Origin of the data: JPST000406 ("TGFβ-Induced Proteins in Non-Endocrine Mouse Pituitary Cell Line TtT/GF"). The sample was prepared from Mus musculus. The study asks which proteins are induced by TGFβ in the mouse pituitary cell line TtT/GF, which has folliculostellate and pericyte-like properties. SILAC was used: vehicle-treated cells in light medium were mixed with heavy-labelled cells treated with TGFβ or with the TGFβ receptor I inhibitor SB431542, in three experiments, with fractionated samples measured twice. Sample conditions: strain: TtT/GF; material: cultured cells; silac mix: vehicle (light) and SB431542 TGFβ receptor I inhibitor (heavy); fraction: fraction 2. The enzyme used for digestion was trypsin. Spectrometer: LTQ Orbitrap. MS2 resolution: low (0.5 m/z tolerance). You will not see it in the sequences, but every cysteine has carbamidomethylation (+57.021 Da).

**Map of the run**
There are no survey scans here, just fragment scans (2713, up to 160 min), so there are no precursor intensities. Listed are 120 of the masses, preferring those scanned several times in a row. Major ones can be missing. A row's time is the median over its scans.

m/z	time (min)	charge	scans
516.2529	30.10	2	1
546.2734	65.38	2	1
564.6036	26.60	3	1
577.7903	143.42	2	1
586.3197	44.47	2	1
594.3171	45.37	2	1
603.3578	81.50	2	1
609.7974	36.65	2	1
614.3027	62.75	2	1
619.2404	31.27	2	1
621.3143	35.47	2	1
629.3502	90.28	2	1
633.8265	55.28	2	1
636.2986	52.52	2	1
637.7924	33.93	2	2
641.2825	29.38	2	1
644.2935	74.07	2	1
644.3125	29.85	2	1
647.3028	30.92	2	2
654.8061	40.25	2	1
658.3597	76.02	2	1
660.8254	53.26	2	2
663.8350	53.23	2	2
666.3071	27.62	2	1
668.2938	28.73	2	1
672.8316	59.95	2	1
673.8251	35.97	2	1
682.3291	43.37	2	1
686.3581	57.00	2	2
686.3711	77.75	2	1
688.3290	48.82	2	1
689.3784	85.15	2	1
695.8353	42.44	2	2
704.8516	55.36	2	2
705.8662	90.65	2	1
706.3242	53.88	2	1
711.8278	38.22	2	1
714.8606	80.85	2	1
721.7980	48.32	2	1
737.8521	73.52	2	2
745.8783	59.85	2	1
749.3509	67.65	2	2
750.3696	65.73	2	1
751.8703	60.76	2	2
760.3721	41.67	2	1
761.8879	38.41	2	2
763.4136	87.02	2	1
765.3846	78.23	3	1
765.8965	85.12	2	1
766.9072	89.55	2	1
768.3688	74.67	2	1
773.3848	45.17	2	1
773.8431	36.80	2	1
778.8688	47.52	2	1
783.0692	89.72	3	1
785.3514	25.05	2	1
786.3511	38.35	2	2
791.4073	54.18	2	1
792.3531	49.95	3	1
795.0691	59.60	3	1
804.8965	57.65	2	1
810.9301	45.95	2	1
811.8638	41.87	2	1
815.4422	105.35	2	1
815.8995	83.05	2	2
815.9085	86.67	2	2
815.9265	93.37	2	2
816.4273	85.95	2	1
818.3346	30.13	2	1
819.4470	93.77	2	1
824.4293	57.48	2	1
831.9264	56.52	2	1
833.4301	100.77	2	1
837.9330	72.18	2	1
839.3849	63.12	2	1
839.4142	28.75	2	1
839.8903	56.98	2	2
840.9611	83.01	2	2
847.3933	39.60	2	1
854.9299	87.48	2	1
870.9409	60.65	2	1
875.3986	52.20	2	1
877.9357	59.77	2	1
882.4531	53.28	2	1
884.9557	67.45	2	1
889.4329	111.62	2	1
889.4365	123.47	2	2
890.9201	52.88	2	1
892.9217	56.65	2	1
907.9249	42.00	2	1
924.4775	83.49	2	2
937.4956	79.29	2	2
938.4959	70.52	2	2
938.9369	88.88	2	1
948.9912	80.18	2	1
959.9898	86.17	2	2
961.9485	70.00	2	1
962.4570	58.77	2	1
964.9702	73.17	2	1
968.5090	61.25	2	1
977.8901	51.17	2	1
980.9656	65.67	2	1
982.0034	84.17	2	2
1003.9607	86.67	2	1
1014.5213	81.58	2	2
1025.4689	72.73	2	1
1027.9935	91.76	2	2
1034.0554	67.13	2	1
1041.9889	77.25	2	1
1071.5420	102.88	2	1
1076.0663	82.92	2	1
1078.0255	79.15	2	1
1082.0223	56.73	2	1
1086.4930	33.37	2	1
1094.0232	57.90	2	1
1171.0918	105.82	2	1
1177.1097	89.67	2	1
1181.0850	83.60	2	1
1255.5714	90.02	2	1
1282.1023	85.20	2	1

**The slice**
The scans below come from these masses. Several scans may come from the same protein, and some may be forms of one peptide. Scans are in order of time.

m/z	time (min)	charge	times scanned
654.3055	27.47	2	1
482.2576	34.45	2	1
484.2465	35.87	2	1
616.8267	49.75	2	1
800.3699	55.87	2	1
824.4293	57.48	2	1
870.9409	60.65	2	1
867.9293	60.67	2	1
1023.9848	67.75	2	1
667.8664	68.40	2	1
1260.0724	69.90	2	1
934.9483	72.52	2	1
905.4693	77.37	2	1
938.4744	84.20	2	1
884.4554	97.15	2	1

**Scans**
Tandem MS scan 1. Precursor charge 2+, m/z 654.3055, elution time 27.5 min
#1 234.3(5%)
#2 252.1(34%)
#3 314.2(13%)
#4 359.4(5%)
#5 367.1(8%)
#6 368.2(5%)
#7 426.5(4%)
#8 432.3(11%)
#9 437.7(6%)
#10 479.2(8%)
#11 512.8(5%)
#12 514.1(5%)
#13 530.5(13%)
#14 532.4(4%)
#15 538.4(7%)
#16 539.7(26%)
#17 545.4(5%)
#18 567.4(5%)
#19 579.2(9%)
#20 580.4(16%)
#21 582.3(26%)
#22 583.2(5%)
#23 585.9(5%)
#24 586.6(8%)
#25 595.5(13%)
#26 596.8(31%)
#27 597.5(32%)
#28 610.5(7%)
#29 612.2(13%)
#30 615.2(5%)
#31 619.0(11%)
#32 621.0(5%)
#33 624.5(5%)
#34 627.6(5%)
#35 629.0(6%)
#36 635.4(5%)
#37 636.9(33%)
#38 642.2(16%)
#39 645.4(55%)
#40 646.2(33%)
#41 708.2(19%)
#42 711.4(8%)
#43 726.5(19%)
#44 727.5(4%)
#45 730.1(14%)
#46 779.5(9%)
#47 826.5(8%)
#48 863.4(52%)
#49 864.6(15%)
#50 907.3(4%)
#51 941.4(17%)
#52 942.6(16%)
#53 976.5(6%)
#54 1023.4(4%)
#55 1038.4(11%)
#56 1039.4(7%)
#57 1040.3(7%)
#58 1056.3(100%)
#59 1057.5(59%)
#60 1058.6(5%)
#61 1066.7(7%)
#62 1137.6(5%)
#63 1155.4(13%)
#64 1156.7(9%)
Peak assignments: y2-H2O = 234.3; y2 = 252.1; b3-H2O = 314.2; y3 = 367.1; y7 2+ = 432.3; y4-NH3 = 479.2; y9-H2O 2+ = 530.5; y9 2+ = 539.7; y5-NH3 = 580.4; b5 = 582.3; b5 isotope = 583.2; y10 2+ = 596.8; y5 = 597.5; precursor-H2O 2+ = 645.4; b6 = 711.4; y6 = 726.5; y6 isotope = 727.5; y7 = 863.4; y7 isotope = 864.6; b8 = 941.4; y8 = 976.5; b9-H2O = 1038.4; b9-H2O isotope = 1039.4; b9 = 1056.3; b9 isotope = 1057.5; b10-H2O = 1137.6; b10 = 1155.4
Peptide candidates: {"DDTLHETEDVK(+6.02)": 0.99}

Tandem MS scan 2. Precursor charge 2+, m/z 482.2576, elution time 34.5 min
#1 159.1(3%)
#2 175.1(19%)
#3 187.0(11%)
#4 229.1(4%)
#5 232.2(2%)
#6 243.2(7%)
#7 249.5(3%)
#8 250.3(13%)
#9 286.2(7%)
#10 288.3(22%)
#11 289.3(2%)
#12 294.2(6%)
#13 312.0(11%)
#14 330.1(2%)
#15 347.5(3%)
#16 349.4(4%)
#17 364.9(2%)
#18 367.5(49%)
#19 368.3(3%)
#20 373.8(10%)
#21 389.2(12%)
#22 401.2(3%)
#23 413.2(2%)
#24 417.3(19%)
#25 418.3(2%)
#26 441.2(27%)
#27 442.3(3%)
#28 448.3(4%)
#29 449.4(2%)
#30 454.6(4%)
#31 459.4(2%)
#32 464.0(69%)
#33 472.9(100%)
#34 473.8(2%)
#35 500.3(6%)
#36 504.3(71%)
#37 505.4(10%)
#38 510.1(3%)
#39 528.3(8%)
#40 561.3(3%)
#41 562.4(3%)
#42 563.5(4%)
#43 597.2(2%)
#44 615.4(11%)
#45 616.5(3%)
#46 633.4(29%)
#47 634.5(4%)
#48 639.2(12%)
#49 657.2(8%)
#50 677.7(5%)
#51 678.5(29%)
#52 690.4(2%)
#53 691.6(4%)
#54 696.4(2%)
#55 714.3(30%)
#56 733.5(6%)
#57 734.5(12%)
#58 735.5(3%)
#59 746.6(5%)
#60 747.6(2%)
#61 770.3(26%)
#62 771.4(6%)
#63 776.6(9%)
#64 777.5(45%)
Peak assignments: a2 = 159.1; b2 = 187.0; y2-H2O = 232.2; y2 = 250.3; b3 = 286.2; y3 = 349.4; y7 2+ = 389.2; b4 = 401.2; y4 = 464.0; precursor-H2O 2+ = 472.9; b5 = 500.3; y5 = 563.5; b6-H2O = 597.2; b6 = 615.4; b6 isotope = 616.5; y6 = 678.5; b7-H2O = 696.4; b7 = 714.3; y7 = 777.5
Peptide candidates: {"GEVDVDVPK(+6.02)": 0.99}

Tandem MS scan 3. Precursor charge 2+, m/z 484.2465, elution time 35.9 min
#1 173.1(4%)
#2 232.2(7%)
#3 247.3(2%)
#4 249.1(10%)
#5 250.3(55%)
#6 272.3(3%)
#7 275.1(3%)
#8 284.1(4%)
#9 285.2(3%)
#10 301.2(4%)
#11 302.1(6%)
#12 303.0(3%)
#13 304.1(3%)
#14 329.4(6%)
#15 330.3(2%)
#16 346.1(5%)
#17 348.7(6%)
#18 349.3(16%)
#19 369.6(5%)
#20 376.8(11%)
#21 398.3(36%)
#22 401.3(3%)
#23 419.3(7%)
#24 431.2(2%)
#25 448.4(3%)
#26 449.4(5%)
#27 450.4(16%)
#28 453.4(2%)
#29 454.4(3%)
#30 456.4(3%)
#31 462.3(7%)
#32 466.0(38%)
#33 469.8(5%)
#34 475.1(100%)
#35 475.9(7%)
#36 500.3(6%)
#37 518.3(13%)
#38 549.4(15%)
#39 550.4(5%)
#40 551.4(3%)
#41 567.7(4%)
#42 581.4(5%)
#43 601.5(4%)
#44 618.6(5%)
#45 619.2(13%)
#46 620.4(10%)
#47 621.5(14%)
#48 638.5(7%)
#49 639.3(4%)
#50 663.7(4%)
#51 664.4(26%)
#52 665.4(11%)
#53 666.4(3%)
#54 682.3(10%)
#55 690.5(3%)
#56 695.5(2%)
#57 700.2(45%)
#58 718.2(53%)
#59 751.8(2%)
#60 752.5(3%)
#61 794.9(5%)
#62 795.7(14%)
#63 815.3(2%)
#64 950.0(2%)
Peak assignments: b2 = 173.1; y2-H2O = 232.2; y2 = 250.3; y3 = 349.3; y7 2+ = 398.3; b4-H2O = 401.3; b4 = 419.3; y4 = 450.4; precursor-H2O 2+ = 475.1; b5-H2O = 500.3; b5 = 518.3; y5 = 549.4; y5 isotope = 550.4; b6-H2O = 601.5; b6 = 619.2; y6 = 664.4; y6 isotope = 665.4; b7 = 718.2; y7 = 795.7; b8 = 815.3
Peptide candidates: {"GDMDVTVPK(+6.02)": 0.99}

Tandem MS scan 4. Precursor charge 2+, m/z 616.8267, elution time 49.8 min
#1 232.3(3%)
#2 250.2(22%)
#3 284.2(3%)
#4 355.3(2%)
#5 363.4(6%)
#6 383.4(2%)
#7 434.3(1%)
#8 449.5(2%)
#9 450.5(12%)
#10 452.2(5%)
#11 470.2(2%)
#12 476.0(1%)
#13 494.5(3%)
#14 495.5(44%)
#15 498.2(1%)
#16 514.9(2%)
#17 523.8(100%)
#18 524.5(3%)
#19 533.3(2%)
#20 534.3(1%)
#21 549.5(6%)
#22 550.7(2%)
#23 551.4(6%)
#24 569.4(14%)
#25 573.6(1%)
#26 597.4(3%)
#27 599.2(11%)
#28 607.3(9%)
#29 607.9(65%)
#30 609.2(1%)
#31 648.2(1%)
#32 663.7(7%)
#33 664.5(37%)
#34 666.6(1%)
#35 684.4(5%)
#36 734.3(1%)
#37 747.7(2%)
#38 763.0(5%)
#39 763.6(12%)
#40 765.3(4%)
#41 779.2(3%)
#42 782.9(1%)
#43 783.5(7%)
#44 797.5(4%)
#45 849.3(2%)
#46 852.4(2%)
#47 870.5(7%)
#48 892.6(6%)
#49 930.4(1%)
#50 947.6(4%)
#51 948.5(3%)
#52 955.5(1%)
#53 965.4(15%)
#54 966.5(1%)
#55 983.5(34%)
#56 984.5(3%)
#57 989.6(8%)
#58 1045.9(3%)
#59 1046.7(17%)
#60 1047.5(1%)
Peak assignments: y2-H2O = 232.3; y2 = 250.2; y3 = 363.4; y4 = 450.5; b5-H2O = 452.2; y9 2+ = 495.5; y10-H2O 2+ = 514.9; y10 2+ = 523.8; y5 = 549.5; b6-H2O = 551.4; b6 = 569.4; precursor-H2O 2+ = 607.9; y6 = 664.5; b7 = 684.4; y7 = 763.6; b8 = 783.5; b9-H2O = 852.4; b9 = 870.5; y8 = 892.6; b10-H2O = 965.4; b10-H2O isotope = 966.5; b10 = 983.5; b10 isotope = 984.5; y9 = 989.6; y10 = 1046.7; y10 isotope = 1047.5
Peptide candidates: {"GEGPEVDVSLPK(+6.02)": 0.99}

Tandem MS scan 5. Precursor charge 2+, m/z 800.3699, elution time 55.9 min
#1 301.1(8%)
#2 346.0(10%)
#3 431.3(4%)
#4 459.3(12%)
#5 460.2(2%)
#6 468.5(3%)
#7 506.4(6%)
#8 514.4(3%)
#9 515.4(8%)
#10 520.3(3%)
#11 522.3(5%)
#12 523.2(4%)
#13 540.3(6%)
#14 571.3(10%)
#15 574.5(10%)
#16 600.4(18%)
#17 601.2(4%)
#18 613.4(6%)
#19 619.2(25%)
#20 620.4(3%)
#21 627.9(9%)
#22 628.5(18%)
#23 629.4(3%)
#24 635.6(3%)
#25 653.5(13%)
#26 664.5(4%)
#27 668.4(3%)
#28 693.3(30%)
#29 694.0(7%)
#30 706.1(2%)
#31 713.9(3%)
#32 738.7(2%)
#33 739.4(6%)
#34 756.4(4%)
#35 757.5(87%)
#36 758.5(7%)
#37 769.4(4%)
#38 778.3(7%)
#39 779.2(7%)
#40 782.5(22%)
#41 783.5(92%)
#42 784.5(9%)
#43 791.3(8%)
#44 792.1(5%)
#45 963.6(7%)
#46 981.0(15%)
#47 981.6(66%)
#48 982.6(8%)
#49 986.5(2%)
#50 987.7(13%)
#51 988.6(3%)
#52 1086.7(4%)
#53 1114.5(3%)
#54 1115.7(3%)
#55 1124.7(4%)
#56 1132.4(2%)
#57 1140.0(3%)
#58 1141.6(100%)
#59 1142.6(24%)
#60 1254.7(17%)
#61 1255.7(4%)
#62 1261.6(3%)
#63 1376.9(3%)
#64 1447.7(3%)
Peak assignments: b3 = 346.0; a4 = 431.3; b4 = 459.3; b4 isotope = 460.2; y4 = 468.5; y10 2+ = 571.3; b5 = 619.2; b5 isotope = 620.4; y11 2+ = 627.9; y6 = 668.4; y12 2+ = 693.3; y7 = 769.4; precursor-H2O 2+ = 791.3; y9-H2O = 963.6; y9 = 981.6; y9 isotope = 982.6; b10-H2O = 1114.5; b10-H2O isotope = 1115.7; y10-NH3 = 1124.7; b10 = 1132.4; y10 = 1141.6; y10 isotope = 1142.6; y11 = 1254.7; y11 isotope = 1255.7; b11 = 1261.6; b13 = 1447.7
Peptide candidates: {"DVMICPDTSLEDAK(+6.02)": 0.99}

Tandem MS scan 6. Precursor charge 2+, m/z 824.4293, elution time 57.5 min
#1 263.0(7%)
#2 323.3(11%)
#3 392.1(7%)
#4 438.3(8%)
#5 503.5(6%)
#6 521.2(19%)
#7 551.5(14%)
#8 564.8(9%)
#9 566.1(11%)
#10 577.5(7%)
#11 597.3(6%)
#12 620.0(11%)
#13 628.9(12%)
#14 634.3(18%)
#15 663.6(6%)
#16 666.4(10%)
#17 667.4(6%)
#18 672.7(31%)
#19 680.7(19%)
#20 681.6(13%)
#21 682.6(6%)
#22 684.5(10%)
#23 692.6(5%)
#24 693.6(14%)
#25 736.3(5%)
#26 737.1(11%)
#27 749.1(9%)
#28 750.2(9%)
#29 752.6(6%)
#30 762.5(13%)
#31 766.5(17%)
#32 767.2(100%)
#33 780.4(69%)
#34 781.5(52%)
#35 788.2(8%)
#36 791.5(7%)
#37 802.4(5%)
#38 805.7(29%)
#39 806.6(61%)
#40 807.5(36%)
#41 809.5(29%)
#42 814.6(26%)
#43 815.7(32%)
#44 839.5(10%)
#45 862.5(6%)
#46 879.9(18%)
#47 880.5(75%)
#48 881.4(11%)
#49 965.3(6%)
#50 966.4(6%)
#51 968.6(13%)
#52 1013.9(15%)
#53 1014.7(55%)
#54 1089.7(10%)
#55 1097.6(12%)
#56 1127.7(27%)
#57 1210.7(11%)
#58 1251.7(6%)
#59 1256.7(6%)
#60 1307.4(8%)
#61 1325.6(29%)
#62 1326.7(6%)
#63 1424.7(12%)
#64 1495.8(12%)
Peak assignments: y3 = 323.3; b3 = 392.1; y4 = 438.3; b4 = 521.2; y5 = 551.5; y11-H2O 2+ = 620.0; y11 2+ = 628.9; b5 = 634.3; y12-H2O 2+ = 684.5; y12 2+ = 693.6; y13 2+ = 767.2; y7-H2O = 791.5; y7 = 809.5; precursor-H2O 2+ = 815.7; b7 = 839.5; y8-H2O = 862.5; y8 = 880.5; y8 isotope = 881.4; b8 = 968.6; y9 = 1014.7; b9 = 1097.6; y10 = 1127.7; b10 = 1210.7; y11 = 1256.7; b11 = 1325.6; b11 isotope = 1326.7; b12 = 1424.7; b13 = 1495.8
Peptide candidates: {"DFEELK(+6.02)AEEIDVAK(+6.02)": 0.99}

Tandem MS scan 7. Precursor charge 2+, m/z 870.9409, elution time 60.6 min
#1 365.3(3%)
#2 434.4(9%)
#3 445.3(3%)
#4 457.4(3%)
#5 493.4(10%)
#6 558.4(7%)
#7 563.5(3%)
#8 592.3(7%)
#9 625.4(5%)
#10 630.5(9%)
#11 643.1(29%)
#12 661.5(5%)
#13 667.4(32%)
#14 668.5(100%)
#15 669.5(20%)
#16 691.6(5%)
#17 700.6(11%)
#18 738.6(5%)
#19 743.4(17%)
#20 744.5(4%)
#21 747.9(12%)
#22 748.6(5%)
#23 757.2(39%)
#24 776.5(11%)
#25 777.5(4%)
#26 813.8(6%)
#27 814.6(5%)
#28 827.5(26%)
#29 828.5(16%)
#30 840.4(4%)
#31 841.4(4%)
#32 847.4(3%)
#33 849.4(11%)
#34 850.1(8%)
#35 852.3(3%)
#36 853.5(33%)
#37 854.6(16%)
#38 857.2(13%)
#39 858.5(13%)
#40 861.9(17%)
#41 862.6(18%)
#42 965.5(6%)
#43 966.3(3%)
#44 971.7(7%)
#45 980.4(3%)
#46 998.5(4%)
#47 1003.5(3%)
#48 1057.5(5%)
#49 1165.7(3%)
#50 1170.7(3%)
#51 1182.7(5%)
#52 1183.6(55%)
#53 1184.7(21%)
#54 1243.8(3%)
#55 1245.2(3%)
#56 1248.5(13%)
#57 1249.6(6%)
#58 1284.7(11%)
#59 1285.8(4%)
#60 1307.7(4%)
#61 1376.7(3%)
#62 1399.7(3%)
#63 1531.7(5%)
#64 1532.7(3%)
Peak assignments: b4 = 457.4; y5 = 493.4; b5 = 558.4; y11 2+ = 592.3; y6 = 630.5; y12 2+ = 643.1; y13 2+ = 700.6; y7 = 743.4; y7 isotope = 744.5; y14-H2O 2+ = 747.9; y14 2+ = 757.2; y8-H2O = 840.4; y8-NH3 = 841.4; y8 = 858.5; precursor-H2O 2+ = 861.9; y9 = 971.7; b9-H2O = 980.4; b9 = 998.5; y11-H2O = 1165.7; y11 = 1183.6; y11 isotope = 1184.7; b11 = 1248.5; b11 isotope = 1249.6; y12 = 1284.7; y12 isotope = 1285.8; y13 = 1399.7; b14 = 1531.7; b14 isotope = 1532.7
Peptide candidates: {"LDIDTPDIDIHGPEGK(+6.02)": 0.99}

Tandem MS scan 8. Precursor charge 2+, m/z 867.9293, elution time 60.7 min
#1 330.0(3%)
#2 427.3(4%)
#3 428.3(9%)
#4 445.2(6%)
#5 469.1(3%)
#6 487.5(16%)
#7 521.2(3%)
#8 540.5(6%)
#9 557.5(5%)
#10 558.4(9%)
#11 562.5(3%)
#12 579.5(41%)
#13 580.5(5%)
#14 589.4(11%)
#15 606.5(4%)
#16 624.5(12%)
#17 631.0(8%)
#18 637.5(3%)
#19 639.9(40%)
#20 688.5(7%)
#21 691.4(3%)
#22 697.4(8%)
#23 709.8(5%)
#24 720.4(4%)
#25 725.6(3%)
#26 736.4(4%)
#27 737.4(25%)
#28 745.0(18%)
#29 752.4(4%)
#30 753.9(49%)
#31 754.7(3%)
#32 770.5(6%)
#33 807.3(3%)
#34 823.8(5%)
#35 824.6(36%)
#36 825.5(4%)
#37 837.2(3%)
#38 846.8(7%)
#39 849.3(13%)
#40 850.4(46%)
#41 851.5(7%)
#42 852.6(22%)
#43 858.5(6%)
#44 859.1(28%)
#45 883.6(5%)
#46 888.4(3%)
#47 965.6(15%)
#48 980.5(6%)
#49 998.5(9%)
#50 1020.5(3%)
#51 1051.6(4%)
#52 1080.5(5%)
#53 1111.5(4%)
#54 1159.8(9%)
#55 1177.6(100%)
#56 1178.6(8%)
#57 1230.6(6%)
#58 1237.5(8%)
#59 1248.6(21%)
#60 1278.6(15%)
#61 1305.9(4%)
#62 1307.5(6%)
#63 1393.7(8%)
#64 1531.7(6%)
Against scan 7, the neutral mass is about 6.02 Da lighter. Recurring here: scan 7's b5, b9, b11 and b14. Moved by the same mass: that scan's y6 to 624.5, y7 to 737.4, y8 to 852.6, y9 to 965.6, y11 to 1177.6.
Peak assignments: b5 = 558.4; y11 2+ = 589.4; y6 = 624.5; y12-H2O 2+ = 631.0; b6-H2O = 637.5; y12 2+ = 639.9; y13 2+ = 697.4; y7-NH3 = 720.4; y7 = 737.4; y14-H2O 2+ = 745.0; b7-H2O = 752.4; y14 2+ = 753.9; b7 = 770.5; y8 = 852.6; precursor-H2O 2+ = 859.1; b8 = 883.6; y9 = 965.6; b9-H2O = 980.5; b9 = 998.5; y10 = 1080.5; b10 = 1111.5; y11 = 1177.6; y11 isotope = 1178.6; b11-H2O = 1230.6; b11 = 1248.6; y12 = 1278.6; y13 = 1393.7; b14 = 1531.7
Peptide candidates: {"LDIDTPDIDIHGPEGK": 0.99}

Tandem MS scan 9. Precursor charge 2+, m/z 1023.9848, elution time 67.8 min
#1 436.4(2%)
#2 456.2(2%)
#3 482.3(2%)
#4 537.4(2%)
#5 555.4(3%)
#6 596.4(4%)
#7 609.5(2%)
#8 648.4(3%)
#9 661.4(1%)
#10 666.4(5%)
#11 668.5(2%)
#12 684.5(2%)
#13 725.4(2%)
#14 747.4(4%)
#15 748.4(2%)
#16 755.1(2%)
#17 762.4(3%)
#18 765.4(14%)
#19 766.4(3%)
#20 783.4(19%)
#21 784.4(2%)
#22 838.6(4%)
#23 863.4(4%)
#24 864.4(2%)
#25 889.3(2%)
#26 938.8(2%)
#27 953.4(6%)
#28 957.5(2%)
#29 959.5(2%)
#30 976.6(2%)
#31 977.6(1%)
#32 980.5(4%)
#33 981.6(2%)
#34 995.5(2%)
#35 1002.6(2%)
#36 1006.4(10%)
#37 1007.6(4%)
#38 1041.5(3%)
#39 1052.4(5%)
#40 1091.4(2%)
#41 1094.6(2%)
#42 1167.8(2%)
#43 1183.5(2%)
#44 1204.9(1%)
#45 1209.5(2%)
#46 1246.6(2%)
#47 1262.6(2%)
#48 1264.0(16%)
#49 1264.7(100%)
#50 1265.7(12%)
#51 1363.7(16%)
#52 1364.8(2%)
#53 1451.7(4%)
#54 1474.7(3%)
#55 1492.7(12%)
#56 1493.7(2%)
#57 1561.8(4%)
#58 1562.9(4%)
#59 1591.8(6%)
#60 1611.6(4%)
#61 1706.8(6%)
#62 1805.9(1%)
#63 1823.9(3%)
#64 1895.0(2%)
Peak assignments: b5 = 456.2; b6-H2O = 537.4; b6 = 555.4; y5 = 596.4; b7-H2O = 666.4; y6 = 725.4; b8-H2O = 765.4; b8-H2O isotope = 766.4; b8 = 783.4; b8 isotope = 784.4; y7 = 838.6; b9-NH3 = 863.4; b9-NH3 isotope = 864.4; y8 = 953.4; b10 = 995.5; y9 = 1052.4; b11 = 1094.6; b12 = 1209.5; y11-H2O = 1246.6; y11 = 1264.7; y11 isotope = 1265.7; y12 = 1363.7; y12 isotope = 1364.8; b14 = 1451.7; y13-H2O = 1474.7; y13 = 1492.7; y13 isotope = 1493.7; y14 = 1591.8; b15 = 1611.6; y15 = 1706.8; b17 = 1823.9
Peptide candidates: {"GPSVDVEVPDVDLECPDAK(+6.02)": 0.99}

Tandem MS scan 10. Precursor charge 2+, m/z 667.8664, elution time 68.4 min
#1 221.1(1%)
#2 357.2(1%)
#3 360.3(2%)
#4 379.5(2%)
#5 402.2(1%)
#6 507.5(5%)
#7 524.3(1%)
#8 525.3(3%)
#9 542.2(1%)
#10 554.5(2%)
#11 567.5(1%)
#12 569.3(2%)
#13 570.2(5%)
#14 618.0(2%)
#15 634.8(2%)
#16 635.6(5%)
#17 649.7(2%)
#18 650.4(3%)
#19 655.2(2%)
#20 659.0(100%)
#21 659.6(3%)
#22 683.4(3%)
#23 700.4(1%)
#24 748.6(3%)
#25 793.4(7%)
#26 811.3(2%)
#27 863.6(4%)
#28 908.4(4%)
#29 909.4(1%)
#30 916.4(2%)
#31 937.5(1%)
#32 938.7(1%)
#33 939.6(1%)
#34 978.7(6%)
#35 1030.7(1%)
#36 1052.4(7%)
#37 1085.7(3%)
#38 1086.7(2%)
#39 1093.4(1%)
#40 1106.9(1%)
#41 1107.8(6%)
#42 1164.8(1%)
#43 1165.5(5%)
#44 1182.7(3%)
Peak assignments: y4 = 507.5; b5-NH3 = 570.2; y5 = 635.6; precursor-H2O 2+ = 659.0; b6-NH3 = 683.4; b6 = 700.4; y6 = 748.6; y7 = 863.6; y8 = 978.7; y9 = 1107.8; b10 = 1182.7
Peptide candidates: {"QVEDDIQQLLK(+6.02)": 0.99}

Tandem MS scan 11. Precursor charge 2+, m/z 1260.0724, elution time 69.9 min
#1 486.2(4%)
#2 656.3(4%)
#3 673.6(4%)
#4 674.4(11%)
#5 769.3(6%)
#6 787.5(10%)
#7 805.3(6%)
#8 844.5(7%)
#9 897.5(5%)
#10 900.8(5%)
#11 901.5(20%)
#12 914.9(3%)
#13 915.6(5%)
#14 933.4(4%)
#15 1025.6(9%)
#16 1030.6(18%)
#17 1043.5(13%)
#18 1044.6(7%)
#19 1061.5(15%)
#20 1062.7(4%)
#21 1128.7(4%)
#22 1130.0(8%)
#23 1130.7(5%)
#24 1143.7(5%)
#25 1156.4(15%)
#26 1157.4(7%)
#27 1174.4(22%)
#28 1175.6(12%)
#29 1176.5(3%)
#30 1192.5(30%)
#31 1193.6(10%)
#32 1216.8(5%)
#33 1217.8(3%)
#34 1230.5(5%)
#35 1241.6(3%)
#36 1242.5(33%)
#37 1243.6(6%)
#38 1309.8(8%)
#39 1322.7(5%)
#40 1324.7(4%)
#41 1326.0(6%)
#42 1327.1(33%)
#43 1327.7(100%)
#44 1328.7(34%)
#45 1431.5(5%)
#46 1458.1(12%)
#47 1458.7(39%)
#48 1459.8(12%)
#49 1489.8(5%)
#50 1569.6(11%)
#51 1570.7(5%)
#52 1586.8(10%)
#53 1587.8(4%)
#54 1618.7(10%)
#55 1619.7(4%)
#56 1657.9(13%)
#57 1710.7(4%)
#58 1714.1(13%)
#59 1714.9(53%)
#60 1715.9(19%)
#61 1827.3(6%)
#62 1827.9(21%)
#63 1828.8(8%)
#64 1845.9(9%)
Peak assignments: y4 = 486.2; y6-H2O = 656.3; y6 = 674.4; y7 = 787.5; b8 = 805.3; y9 = 901.5; b10-H2O = 915.6; b10 = 933.4; y10 = 1030.6; b11-H2O = 1043.5; b11 = 1061.5; b11 isotope = 1062.7; y23 2+ = 1130.0; y11 = 1143.7; b12-H2O = 1174.4; b12-H2O isotope = 1175.6; b12 = 1192.5; b12 isotope = 1193.6; y13-H2O = 1309.8; y13 = 1327.7; y13 isotope = 1328.7; y14 = 1458.7; y14 isotope = 1459.8; b15 = 1489.8; y15 = 1586.8; y15 isotope = 1587.8; b16 = 1618.7; b16 isotope = 1619.7; y16 = 1657.9; y17 = 1714.9; y17 isotope = 1715.9; y18 = 1827.9; b19 = 1845.9
Peptide candidates: {"MEGGSTEIGAQMPSLEGGLSTSDMK(+6.02)": 0.99}

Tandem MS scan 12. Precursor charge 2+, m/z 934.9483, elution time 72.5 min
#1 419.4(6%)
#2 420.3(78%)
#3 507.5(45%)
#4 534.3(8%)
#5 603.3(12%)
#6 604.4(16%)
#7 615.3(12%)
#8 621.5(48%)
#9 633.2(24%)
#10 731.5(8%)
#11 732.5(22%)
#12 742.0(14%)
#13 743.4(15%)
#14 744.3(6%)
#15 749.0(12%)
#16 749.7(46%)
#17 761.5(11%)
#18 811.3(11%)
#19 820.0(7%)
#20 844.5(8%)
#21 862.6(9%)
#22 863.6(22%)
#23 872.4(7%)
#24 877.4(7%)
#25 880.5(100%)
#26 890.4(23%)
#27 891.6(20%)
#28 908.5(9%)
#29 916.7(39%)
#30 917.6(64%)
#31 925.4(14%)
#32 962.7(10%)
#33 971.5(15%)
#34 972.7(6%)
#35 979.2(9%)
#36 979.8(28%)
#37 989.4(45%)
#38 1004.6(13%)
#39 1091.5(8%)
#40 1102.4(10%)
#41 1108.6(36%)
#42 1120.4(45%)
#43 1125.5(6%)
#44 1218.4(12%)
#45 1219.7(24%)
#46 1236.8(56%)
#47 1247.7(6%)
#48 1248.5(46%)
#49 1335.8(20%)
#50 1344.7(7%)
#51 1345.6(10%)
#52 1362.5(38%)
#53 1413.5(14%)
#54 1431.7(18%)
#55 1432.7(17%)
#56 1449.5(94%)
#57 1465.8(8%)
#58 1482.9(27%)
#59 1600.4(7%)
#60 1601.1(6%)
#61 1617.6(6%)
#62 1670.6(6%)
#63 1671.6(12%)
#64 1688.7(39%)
Peak assignments: y4 = 420.3; y5 = 507.5; b5 = 534.3; y6-H2O = 603.3; y6-NH3 = 604.4; b6-H2O = 615.3; y6 = 621.5; b6 = 633.2; y7-H2O = 731.5; y13 2+ = 742.0; b7-H2O = 743.4; y7 = 749.7; b7 = 761.5; y15 2+ = 820.0; y8-H2O or a8 = 862.6; b8-H2O = 872.4; y16 2+ = 877.4; y8 = 880.5; b8 = 890.4; b9-H2O = 971.5; b9-H2O isotope = 972.7; b9 = 989.4; y10-NH3 = 1091.5; b10-H2O = 1102.4; y10 = 1108.6; b10 = 1120.4; y11-NH3 = 1219.7; y11 = 1236.8; b11 = 1248.5; y12 = 1335.8; b12-H2O = 1344.7; b12-NH3 = 1345.6; b12 = 1362.5; b13-H2O = 1431.7; b13 = 1449.5; y13-NH3 = 1465.8; y13 = 1482.9; b15 = 1617.6; b16-H2O = 1670.6; b16-NH3 = 1671.6; b16 = 1688.7
Peptide candidates: {"DDGVFVQEVMQNSPAAR(+6.02)": 0.99}

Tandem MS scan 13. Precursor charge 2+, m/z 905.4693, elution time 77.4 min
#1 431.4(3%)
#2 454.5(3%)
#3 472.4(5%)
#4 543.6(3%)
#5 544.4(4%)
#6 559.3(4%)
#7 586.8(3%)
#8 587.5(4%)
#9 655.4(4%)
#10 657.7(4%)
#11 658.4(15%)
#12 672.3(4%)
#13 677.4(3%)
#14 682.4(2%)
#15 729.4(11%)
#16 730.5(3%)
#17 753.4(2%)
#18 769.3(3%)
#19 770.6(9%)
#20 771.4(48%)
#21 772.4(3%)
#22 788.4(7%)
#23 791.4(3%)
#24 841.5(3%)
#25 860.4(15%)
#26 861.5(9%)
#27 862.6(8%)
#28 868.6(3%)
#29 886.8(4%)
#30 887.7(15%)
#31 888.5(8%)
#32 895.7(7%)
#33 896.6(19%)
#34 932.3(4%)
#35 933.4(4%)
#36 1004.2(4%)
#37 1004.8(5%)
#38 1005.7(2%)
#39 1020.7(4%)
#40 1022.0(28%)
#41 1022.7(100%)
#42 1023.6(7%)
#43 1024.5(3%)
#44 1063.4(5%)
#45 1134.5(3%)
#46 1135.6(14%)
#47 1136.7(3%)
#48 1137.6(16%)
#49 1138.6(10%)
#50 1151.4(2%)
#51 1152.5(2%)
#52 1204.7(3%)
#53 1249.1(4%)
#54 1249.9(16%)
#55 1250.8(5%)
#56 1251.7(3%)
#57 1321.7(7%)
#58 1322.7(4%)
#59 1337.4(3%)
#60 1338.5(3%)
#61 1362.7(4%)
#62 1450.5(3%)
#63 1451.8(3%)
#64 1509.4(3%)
Peak assignments: b4-NH3 = 431.4; y4 = 454.5; b5-NH3 = 544.4; b6-NH3 = 658.4; y6 = 682.4; b7-H2O = 770.6; b7-NH3 = 771.4; b7-NH3 isotope = 772.4; b7 = 788.4; y16 2+ = 841.5; precursor-H2O 2+ = 896.6; y10 = 1022.7; y10 isotope = 1023.6; y11 = 1135.6; y11 isotope = 1136.7; y12 = 1249.9; y12 isotope = 1250.8; y13 = 1362.7
Peptide candidates: {"QGFDLNIPGGEIDTSLK(+6.02)": 0.99}

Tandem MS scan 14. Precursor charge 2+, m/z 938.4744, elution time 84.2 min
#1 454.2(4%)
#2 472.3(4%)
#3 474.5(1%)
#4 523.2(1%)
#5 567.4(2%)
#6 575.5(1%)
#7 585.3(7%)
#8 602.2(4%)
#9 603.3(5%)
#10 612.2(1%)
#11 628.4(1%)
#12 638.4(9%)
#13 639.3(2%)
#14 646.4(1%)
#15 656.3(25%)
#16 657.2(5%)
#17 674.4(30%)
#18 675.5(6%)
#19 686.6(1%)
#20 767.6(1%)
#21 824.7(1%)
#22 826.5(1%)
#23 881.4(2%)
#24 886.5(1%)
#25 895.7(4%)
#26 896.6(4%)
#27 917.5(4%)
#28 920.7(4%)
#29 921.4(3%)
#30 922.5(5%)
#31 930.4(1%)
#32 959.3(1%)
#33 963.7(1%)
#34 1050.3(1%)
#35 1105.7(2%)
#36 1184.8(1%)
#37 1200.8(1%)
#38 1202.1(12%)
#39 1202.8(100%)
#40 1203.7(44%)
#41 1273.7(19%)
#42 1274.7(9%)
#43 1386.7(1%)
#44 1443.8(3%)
Peak assignments: b5-H2O = 472.3; b6-H2O = 585.3; y11 2+ = 602.2; b6 = 603.3; y6 = 638.4; y6 isotope = 639.3; b7-H2O = 656.3; b7-H2O isotope = 657.2; b7 = 674.4; b7 isotope = 675.5; y8-NH3 = 920.7; b10-NH3 = 922.5; y11 = 1202.8; y11 isotope = 1203.7; y12 = 1273.7; y12 isotope = 1274.7; y14 = 1443.8
Peptide candidates: {"ESDTGLAPPALWDLAADK(+6.02)": 0.90}

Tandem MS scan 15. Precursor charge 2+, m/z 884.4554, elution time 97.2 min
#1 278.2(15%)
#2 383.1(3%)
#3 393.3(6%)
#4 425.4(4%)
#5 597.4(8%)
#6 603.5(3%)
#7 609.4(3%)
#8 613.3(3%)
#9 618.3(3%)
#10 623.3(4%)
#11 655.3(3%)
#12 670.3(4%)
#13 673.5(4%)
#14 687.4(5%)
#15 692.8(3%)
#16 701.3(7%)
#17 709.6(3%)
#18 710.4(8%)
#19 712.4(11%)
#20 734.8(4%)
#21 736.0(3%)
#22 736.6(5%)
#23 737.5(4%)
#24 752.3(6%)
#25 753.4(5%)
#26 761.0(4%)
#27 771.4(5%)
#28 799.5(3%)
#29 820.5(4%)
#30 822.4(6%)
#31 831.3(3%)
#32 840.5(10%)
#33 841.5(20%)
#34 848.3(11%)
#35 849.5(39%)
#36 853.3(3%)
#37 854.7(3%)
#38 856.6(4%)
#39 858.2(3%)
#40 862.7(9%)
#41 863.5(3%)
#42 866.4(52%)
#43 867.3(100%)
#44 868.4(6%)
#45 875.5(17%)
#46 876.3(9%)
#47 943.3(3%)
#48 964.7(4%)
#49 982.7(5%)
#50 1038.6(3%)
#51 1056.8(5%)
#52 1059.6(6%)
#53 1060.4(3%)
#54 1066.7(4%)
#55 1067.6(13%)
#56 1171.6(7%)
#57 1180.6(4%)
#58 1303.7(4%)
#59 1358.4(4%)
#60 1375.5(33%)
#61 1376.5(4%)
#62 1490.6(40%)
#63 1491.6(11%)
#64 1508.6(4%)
Peak assignments: y2 = 278.2; y3 = 393.3; y5 = 597.4; a6 = 673.5; b6 = 701.3; y6 = 712.4; precursor-H2O 2+ = 875.5; b8 = 943.3; b9-H2O = 1038.6; b9 = 1056.8; y9 = 1067.6; b10 = 1171.6; y10 = 1180.6; b12 = 1375.5; b12 isotope = 1376.5; b13 = 1490.6; b13 isotope = 1491.6
Peptide candidates: {"TMLELINQLDGFDPR(+6.02)": 0.99}

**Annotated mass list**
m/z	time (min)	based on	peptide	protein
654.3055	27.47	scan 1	DDTLHETEDVK(+6.02)	Uqcrb
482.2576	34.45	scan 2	GEVDVDVPK(+6.02)	Ahnak
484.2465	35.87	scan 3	GDMDVTVPK(+6.02)	Ahnak
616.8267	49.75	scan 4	GEGPEVDVSLPK(+6.02)	Ahnak
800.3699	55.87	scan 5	DVMICPDTSLEDAK(+6.02)	Park7
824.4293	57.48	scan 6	DFEELK(+6.02)AEEIDVAK(+6.02)	Map1b
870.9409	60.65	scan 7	LDIDTPDIDIHGPEGK(+6.02)	Ahnak
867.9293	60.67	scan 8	LDIDTPDIDIHGPEGK	Ahnak
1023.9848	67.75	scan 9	GPSVDVEVPDVDLECPDAK(+6.02)	Ahnak
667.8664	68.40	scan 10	QVEDDIQQLLK(+6.02)	Psmc2
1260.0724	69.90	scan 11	MEGGSTEIGAQMPSLEGGLSTSDMK(+6.02)	Ahnak
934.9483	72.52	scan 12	DDGVFVQEVMQNSPAAR(+6.02)	Ahnak
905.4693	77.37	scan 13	QGFDLNIPGGEIDTSLK(+6.02)	Ahnak
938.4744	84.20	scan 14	ESDTGLAPPALWDLAADK(+6.02)	Psmc2
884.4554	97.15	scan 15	TMLELINQLDGFDPR(+6.02)	Psmc2

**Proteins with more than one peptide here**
- Scans 2, 3, 4, 7, 8, 9, 11, 12 and 13: 8 peptides of AHNAK nucleoprotein (Ahnak, E9Q616). These scans cover residues 30-46, 1210-1218, 1998-2016, 2386-2394, 3345-3356, 4338-4353, 4820-4836 and 5028-5052 of its 5656 residues.
- Scans 10, 14 and 15: 3 peptides of 26S proteasome regulatory subunit 7 (Psmc2, P46471). These scans cover residues 47-57, 67-84 and 298-312 of its 433 residues.